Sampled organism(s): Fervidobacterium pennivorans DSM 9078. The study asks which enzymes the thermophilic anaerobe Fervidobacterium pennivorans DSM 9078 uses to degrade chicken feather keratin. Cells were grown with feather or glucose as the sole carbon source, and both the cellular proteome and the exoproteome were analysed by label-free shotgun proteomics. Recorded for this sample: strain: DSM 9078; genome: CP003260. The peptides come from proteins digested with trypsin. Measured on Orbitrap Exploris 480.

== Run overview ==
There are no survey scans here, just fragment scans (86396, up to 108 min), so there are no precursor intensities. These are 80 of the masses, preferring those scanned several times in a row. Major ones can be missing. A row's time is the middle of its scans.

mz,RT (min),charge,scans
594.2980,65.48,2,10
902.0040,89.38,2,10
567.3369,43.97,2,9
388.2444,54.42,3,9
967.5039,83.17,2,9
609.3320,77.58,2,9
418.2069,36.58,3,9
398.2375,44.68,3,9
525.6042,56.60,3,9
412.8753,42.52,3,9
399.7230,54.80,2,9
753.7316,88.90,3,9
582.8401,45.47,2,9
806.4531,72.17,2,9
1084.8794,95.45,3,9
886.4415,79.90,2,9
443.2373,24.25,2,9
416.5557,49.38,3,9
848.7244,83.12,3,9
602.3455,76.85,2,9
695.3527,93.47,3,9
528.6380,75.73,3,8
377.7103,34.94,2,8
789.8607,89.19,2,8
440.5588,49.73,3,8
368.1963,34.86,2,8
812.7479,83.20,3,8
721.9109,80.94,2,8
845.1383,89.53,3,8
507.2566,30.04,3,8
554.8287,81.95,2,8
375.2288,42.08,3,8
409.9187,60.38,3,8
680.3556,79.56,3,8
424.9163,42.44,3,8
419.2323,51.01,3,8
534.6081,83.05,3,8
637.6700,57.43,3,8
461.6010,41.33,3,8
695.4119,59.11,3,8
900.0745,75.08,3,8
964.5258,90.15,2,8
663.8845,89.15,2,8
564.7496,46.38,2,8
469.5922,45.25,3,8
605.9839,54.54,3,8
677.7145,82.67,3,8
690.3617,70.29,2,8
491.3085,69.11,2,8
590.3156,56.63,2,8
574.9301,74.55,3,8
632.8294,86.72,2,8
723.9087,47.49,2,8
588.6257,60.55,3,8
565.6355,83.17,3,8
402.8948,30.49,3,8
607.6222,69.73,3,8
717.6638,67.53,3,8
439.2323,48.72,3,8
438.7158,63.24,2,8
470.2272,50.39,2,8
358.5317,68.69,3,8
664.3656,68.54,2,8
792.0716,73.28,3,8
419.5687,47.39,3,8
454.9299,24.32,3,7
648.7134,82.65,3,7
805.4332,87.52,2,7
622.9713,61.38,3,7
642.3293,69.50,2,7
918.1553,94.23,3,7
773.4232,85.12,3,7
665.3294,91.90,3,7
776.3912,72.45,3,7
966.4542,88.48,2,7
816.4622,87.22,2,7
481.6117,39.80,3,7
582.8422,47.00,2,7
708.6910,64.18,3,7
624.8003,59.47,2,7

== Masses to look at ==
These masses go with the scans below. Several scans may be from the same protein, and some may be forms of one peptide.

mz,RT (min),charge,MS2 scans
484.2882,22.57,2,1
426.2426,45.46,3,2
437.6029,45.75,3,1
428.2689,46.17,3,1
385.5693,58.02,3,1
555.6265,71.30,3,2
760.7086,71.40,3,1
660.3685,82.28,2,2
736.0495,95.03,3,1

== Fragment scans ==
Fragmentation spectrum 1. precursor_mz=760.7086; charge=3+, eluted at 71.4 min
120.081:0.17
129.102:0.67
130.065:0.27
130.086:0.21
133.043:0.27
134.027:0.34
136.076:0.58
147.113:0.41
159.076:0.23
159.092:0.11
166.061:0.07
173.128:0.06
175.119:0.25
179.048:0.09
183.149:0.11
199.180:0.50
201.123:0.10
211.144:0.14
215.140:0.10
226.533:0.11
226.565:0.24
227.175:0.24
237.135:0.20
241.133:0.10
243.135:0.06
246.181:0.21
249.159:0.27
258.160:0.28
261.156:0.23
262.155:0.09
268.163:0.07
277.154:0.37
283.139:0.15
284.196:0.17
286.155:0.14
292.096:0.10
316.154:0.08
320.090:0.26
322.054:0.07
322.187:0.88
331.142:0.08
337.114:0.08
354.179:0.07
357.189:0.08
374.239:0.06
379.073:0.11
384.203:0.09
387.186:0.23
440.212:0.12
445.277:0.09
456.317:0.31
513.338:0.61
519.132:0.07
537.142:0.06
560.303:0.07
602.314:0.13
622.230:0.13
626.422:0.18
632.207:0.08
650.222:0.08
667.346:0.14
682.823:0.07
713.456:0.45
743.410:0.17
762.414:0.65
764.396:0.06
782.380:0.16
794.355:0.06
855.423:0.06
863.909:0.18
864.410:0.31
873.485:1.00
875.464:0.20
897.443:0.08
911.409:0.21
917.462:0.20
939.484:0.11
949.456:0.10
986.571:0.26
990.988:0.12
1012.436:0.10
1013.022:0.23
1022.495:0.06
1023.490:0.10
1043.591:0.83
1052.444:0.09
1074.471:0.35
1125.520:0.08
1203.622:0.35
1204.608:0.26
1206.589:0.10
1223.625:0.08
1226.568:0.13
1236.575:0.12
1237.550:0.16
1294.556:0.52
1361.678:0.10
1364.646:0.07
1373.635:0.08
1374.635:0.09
Suggested sequence: unknown
A peptide near this m/z would explain some peaks: IYYIPGQAFTIDDSKSSSMR, charge 3, m/z 760.37; its peaks: 175.12 [y1], 277.15 [b2], 782.38 [y7], 1012.44 [y9], 1125.52 [y10], 1226.57 [y11], 1373.64 [y12]

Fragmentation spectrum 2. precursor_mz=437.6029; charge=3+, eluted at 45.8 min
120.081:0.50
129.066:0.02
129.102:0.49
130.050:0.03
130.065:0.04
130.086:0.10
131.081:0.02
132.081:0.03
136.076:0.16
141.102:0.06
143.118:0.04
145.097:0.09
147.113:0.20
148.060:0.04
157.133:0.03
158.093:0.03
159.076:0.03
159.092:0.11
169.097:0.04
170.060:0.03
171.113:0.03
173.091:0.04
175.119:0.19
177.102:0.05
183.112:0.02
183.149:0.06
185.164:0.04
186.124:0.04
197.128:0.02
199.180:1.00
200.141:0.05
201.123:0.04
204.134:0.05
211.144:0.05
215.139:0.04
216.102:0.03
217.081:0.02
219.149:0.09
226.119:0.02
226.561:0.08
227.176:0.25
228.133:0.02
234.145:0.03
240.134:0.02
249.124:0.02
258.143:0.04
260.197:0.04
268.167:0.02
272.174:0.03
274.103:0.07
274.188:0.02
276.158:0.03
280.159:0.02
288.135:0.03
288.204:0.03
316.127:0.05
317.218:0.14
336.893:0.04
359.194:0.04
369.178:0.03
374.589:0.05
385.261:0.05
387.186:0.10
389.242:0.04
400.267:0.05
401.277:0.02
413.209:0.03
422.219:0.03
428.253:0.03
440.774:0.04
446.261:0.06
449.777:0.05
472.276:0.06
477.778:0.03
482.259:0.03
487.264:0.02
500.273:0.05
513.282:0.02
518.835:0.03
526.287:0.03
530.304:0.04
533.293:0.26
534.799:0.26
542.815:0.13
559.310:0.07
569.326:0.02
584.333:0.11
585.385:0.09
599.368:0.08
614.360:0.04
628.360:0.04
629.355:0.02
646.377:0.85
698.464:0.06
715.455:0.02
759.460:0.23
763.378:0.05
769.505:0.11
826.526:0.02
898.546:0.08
Suggested sequence: LLWEALGKPKR
P(correct): 99%
Not ruled out: none
Source protein: Alpha/beta hydrolase (Ferpe_1221, H9UCR6)
Annotated peaks: 199.18 [a2], 227.18 [b2], 175.12 [y1], 542.82 [y9++], 159.09 [imm(W)], 769.51 [y7], 585.39 [y5], 898.55 [y8], 698.46 [y6], 449.78 [y8++], 400.27 [y3], 440.77 [y8-H2O++], 158.09 [y1-NH3]

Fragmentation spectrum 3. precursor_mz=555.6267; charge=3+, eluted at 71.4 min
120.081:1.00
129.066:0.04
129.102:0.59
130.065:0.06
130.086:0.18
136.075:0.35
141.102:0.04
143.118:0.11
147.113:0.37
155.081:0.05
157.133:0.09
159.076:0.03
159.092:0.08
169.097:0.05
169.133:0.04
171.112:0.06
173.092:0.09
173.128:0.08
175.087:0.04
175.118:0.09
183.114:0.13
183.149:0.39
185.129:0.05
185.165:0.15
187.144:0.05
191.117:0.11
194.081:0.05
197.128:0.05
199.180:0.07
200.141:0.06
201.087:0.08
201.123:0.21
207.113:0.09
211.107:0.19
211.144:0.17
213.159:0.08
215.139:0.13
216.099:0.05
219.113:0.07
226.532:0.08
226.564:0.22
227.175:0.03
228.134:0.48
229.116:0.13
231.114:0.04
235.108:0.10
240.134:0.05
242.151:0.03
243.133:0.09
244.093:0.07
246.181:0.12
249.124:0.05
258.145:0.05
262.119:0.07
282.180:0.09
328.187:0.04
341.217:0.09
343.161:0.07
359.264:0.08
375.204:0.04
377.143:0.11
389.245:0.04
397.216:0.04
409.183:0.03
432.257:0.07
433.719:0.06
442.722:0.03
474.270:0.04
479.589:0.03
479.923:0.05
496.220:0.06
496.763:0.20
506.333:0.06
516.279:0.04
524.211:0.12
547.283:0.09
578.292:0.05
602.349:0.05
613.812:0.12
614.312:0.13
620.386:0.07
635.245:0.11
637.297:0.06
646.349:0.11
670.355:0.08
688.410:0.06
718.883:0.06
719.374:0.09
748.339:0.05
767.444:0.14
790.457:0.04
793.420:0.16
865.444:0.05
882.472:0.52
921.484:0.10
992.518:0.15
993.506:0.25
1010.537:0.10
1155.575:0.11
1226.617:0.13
Suggested sequence: LDPIAYAQFVDREK
P(correct): 99%
Not ruled out: none
Source protein: Alpha/beta hydrolase (Ferpe_1221, H9UCR6)
Annotated peaks: 120.08 [imm(F)], 129.10 [y1-H2O], 147.11 [y1], 136.08 [imm(Y)], 201.12 [a2], 496.76 [y8++], 211.11 [b2-H2O], 130.09 [y1-NH3], 793.42 [y6], 992.52 [y8], 1226.62 [y10], 229.12 [b2], 614.31 [y10++ M+1], 613.81 [y10++], 1155.58 [y9], 646.35 [y5], 921.48 [y7], 547.28 [y4], 282.18 [int PIA], 670.36 [y11++], 432.26 [y3], 718.88 [y12++], 578.29 [y9++], 258.15 [y2-H2O], 479.92 [y12+++ M+1], 516.28 [int PIAYA], 397.22 [y6++], 375.20 [int QFV], 479.59 [y12+++]

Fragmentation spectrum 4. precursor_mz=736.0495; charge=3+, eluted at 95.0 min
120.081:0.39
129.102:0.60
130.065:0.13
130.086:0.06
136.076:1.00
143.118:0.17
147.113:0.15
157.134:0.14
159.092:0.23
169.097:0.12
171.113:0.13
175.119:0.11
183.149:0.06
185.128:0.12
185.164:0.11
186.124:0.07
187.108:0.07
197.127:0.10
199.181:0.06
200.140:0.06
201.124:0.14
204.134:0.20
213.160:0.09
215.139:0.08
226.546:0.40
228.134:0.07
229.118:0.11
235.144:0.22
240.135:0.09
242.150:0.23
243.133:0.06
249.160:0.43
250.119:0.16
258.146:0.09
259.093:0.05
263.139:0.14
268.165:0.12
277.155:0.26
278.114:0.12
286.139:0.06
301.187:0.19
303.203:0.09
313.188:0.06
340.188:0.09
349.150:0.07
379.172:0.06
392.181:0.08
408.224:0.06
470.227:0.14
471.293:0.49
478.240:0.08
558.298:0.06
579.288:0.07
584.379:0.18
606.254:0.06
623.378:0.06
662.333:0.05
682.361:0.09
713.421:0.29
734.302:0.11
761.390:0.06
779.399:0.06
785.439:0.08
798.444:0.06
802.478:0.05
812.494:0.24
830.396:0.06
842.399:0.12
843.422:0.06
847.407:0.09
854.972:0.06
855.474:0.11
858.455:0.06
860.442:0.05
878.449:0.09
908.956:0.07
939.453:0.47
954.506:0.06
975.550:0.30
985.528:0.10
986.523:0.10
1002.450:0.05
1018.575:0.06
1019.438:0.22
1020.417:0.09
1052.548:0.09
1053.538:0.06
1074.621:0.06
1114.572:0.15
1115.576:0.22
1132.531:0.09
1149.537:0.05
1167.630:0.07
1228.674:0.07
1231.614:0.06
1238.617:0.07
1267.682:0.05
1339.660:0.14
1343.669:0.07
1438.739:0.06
Suggested sequence: YIIPSGHVTWLPC(+57.02)GFFVGR
P(correct): 99%
Not ruled out: none
Source protein: Alpha/beta hydrolase (Ferpe_1221, H9UCR6)
Annotated peaks: 136.08 [imm(Y)], 939.45 [y8], 249.16 [a2], 120.08 [imm(F)], 277.16 [b2], 159.09 [imm(W)], 1339.66 [y11], 470.23 [y8++], 842.40 [y7], 175.12 [y1], 1052.55 [y9], 682.36 [y6], 478.24 [int PSGHV], 1238.62 [y10], 579.29 [int PSGHVT], 908.96 [y16++], 379.17 [int PSGH], 1438.74 [y12], 779.40 [y13-H2O++], 1267.68 [b11], 860.44 [y15++]

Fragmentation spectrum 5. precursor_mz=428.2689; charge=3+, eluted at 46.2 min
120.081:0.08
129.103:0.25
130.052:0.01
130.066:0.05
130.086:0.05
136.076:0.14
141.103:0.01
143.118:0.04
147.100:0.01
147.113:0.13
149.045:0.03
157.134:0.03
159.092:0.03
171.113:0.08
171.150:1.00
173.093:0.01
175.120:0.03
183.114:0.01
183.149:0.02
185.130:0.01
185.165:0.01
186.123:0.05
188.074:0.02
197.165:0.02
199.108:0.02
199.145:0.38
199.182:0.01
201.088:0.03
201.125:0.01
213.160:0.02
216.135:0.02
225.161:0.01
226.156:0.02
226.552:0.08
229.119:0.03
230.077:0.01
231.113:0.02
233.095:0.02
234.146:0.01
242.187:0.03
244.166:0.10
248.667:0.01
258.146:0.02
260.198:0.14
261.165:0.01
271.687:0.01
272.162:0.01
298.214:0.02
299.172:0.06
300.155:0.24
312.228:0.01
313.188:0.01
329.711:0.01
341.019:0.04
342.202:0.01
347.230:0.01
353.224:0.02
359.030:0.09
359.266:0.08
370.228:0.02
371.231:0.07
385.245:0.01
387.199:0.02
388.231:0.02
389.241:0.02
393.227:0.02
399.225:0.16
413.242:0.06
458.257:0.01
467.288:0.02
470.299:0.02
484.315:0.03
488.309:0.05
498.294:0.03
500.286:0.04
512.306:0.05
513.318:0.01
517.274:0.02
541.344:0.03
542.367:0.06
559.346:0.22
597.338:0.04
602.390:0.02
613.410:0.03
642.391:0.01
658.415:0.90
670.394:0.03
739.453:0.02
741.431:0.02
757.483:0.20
Suggested sequence: KLLWEALGKPK
P(correct): 90%
Not ruled out: none
Source protein: Alpha/beta hydrolase (Ferpe_1221, H9UCR6)
Annotated peaks: 129.10 [y1-H2O], 147.11 [y1], 244.17 [y2], 542.37 [y5], 512.31 [y9-H2O++], 130.09 [y1-NH3], 159.09 [imm(W)], 613.41 [y6], 670.39 [b5], 242.19 [b2], 226.16 [y2-H2O], 741.43 [b6], 271.69 [y5++], 225.16 [b2-NH3]
Probable second peptide in the scan: VVVAEVLK, charge 2, m/z 428.78; its peaks: 199.15 [b2], 260.20 [y2], 298.21 [b3], 359.27 [y3], 488.31 [y4], 498.29 [b5], 559.35 [y5], 658.42 [y6], 757.48 [y7]

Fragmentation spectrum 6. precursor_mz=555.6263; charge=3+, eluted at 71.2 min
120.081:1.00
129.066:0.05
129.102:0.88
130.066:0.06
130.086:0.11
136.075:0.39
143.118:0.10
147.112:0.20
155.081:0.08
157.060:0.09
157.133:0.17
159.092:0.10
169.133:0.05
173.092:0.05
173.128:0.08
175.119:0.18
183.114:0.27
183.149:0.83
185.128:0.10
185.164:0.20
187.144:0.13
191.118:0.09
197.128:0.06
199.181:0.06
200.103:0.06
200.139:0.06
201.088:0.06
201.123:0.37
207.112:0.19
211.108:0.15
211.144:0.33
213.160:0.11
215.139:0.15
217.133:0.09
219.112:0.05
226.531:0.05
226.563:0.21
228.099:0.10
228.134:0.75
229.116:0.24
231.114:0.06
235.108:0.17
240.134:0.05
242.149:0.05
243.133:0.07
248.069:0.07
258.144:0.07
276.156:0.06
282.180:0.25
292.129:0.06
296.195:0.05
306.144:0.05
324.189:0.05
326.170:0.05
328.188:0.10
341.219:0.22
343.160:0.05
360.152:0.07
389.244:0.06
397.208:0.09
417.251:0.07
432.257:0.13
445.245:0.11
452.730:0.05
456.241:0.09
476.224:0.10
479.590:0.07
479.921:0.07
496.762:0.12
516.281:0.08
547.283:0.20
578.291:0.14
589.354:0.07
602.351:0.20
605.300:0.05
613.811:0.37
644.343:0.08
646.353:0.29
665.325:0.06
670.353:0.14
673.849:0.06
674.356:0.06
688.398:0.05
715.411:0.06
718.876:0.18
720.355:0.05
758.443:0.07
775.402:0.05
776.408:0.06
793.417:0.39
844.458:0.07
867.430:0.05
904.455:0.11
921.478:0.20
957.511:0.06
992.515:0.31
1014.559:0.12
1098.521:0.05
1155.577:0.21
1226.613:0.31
Same precursor as scan 3 and at about the same time. Recurring here: scan 3's y8++, y9, y9++, y10, y10++, y11++, y12++ and y12+++.
Suggested sequence: LDPIAYAQFVDREK
P(correct): 99%
Not ruled out: none
Source protein: Alpha/beta hydrolase (Ferpe_1221, H9UCR6)
Annotated peaks: 120.08 [imm(F)], 129.10 [y1-H2O], 183.15 [int PI-CO], 136.08 [imm(Y)], 793.42 [y6], 613.81 [y10++], 201.12 [a2], 211.14 [int PI], 992.52 [y8], 1226.61 [y10], 646.35 [y5], 282.18 [int PIA], 229.12 [b2], 1155.58 [y9], 921.48 [y7], 547.28 [y4], 147.11 [y1], 207.11 [int AY-CO], 718.88 [y12++], 235.11 [int AY], 157.13 [int IA-CO], 211.11 [b2-H2O], 578.29 [y9++], 670.35 [y11++], 432.26 [y3], 496.76 [y8++], 904.46 [y7-NH3], 445.25 [int PIAY], 130.09 [y1-NH3], 185.13 [int IA], 397.21 [int DPIA], 516.28 [int PIAYA], 644.34 [int PIAYAQ], 258.14 [y2-H2O], 479.92 [y12+++ M+1], 479.59 [y12+++], 200.10 [int AQ], 130.07 [y2-NH3++], 276.16 [y2], 452.73 [y7-NH3++], 775.40 [y6-H2O], 306.14 [int AYA], 326.17 [b3], 605.30 [y10-NH3++]

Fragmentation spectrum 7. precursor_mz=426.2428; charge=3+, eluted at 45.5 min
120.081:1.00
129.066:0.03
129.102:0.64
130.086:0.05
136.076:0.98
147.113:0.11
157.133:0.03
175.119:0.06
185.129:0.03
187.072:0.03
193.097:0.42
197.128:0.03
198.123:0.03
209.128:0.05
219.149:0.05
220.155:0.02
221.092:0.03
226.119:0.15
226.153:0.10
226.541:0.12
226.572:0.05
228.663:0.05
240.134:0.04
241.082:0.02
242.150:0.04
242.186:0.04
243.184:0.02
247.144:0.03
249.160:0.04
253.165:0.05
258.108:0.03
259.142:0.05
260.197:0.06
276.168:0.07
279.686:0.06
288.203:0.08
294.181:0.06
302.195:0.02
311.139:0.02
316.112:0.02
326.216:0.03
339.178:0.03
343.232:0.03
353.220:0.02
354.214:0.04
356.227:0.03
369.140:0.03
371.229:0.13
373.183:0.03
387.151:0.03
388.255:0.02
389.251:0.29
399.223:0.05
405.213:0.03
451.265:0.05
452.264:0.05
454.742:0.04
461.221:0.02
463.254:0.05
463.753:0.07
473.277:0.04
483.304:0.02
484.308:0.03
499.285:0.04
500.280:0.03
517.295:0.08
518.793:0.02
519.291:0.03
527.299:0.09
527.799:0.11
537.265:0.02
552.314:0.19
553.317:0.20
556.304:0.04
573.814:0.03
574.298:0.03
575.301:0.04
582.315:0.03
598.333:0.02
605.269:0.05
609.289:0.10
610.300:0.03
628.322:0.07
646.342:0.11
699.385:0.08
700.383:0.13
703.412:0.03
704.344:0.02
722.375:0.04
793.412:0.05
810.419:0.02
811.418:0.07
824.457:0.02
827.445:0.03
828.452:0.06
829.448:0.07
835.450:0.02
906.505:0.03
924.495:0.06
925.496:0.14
Suggested sequence: IKEIFEEQLK
P(correct): 99%
Not ruled out: none
Source protein: Alpha/beta hydrolase (Ferpe_1221, H9UCR6)
Annotated peaks: 120.08 [imm(F)], 129.10 [y1-H2O], 371.23 [b3], 646.34 [y5], 147.11 [y1], 517.30 [y4], 628.32 [y5-H2O], 260.20 [y2], 130.09 [y1-NH3], 793.41 [y6], 499.29 [y4-H2O], 242.19 [b2], 369.14 [int EEQ-H2O], 343.23 [a3], 500.28 [y4-NH3], 573.81 [y9-NH3++], 582.32 [y9++], 484.31 [b4], 387.15 [int EEQ], 906.51 [y7], 353.22 [b3-H2O], 388.26 [y3]

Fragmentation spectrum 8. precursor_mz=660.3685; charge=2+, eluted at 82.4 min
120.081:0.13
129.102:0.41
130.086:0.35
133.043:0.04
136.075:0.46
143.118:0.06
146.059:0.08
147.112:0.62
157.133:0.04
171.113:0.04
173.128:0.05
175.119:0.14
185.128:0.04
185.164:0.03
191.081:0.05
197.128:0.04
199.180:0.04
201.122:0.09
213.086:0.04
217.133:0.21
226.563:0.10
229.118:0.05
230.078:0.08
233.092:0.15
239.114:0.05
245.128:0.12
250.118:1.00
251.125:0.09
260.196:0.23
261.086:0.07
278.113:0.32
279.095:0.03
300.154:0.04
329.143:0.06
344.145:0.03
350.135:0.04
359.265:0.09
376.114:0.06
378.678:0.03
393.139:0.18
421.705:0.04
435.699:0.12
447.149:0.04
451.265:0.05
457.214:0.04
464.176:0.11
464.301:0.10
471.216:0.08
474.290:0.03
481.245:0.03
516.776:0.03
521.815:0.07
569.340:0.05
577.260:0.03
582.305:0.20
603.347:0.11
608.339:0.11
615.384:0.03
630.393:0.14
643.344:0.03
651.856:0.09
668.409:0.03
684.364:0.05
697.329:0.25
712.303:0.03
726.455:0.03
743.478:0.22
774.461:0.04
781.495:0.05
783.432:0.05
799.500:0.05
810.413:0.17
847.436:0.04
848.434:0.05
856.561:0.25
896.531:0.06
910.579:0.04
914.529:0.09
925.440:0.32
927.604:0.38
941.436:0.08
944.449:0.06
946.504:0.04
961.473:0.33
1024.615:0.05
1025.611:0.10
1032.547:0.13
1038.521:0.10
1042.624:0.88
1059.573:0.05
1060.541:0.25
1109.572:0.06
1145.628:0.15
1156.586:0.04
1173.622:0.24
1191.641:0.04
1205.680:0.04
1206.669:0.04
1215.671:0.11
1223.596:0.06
Suggested sequence: not identified

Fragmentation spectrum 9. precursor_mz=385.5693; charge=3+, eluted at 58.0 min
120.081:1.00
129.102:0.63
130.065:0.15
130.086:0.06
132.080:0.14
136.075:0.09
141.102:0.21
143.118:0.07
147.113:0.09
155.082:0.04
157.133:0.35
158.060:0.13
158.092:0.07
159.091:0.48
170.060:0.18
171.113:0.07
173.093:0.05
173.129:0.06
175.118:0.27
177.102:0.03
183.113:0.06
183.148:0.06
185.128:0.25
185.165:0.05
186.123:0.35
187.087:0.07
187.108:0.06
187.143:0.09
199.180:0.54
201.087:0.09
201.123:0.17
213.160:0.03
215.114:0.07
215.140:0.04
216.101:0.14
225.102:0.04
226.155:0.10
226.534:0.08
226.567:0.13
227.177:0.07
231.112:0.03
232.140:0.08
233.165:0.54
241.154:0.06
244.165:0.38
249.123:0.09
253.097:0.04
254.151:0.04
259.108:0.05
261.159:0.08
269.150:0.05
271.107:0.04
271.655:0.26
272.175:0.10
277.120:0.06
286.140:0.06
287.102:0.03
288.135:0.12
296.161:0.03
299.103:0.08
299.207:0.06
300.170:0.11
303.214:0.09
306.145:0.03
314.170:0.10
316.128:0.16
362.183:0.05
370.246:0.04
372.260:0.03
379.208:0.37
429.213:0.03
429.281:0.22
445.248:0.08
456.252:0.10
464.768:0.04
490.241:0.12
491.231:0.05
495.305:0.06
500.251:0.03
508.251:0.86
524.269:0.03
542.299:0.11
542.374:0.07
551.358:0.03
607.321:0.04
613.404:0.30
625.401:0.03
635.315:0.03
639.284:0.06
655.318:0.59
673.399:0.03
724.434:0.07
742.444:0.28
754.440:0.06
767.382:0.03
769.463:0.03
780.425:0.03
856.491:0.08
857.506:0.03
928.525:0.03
Against scan 5, this peptide measures about 128.10 Da lighter. Shared peaks include scan 5's y1, y2, y5 and y6. Shifted by that mass: scan 5's b5 to 542.30 (b4 here).
Suggested sequence: LLWEALGKPK
P(correct): 99%
Not ruled out: none
Source protein: Alpha/beta hydrolase (Ferpe_1221, H9UCR6)
Annotated peaks: 129.10 [y1-H2O], 199.18 [a2], 159.09 [imm(W)], 244.17 [y2], 613.40 [y6], 742.44 [y7], 429.28 [y4], 542.30 [b4], 314.17 [int EAL], 456.25 [y8-NH3++], 226.16 [y2-H2O], 147.11 [y1], 724.43 [y7-H2O], 227.18 [b2], 542.37 [y5], 299.21 [int LGK], 130.09 [y1-NH3], 464.77 [y8++], 370.25 [int ALGK], 500.25 [int LWEA], 296.16 [int EAL-H2O], 429.21 [int LWE], 928.53 [y8], 372.26 [y3]

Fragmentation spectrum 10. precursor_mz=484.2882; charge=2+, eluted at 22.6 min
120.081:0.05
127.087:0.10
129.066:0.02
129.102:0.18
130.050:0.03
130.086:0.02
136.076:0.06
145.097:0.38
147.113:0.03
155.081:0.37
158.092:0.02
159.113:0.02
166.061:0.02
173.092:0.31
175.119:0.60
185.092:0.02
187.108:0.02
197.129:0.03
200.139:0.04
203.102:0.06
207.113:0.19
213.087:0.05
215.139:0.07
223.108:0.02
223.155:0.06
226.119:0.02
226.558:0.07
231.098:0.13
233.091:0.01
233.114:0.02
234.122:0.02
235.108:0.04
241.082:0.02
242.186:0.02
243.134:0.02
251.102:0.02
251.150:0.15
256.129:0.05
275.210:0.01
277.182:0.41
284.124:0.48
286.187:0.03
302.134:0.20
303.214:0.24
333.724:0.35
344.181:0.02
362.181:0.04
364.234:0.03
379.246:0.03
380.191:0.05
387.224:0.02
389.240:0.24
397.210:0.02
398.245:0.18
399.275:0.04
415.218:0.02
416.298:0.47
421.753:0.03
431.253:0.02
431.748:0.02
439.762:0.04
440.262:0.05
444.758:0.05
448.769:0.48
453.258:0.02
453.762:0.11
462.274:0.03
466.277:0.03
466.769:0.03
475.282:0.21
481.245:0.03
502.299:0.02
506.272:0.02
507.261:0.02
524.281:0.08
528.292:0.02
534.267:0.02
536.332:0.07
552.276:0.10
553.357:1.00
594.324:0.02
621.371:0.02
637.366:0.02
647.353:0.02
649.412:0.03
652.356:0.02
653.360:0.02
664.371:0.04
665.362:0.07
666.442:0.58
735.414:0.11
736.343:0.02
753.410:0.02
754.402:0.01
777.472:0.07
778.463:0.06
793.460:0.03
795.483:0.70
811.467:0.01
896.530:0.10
Suggested sequence: not identified

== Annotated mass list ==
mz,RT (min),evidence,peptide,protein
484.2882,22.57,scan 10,unassigned,-
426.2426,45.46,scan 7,IKEIFEEQLK,Alpha/beta hydrolase (H9UCR6)
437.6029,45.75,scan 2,LLWEALGKPKR,Alpha/beta hydrolase (H9UCR6)
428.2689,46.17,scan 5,KLLWEALGKPK,Alpha/beta hydrolase (H9UCR6)
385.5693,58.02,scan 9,LLWEALGKPK,Alpha/beta hydrolase (H9UCR6)
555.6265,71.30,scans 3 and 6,LDPIAYAQFVDREK,Alpha/beta hydrolase (H9UCR6)
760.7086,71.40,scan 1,unassigned,-
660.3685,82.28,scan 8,unassigned,-
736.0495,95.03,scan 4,YIIPSGHVTWLPC(+57.02)GFFVGR,Alpha/beta hydrolase (H9UCR6)

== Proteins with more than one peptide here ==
- Scans 2, 3, 4, 5, 6, 7 and 9: 6 peptides of Alpha/beta hydrolase (Ferpe_1221, H9UCR6). These scans cover residues 220-229, 251-264 and 282-312 of its 339 residues.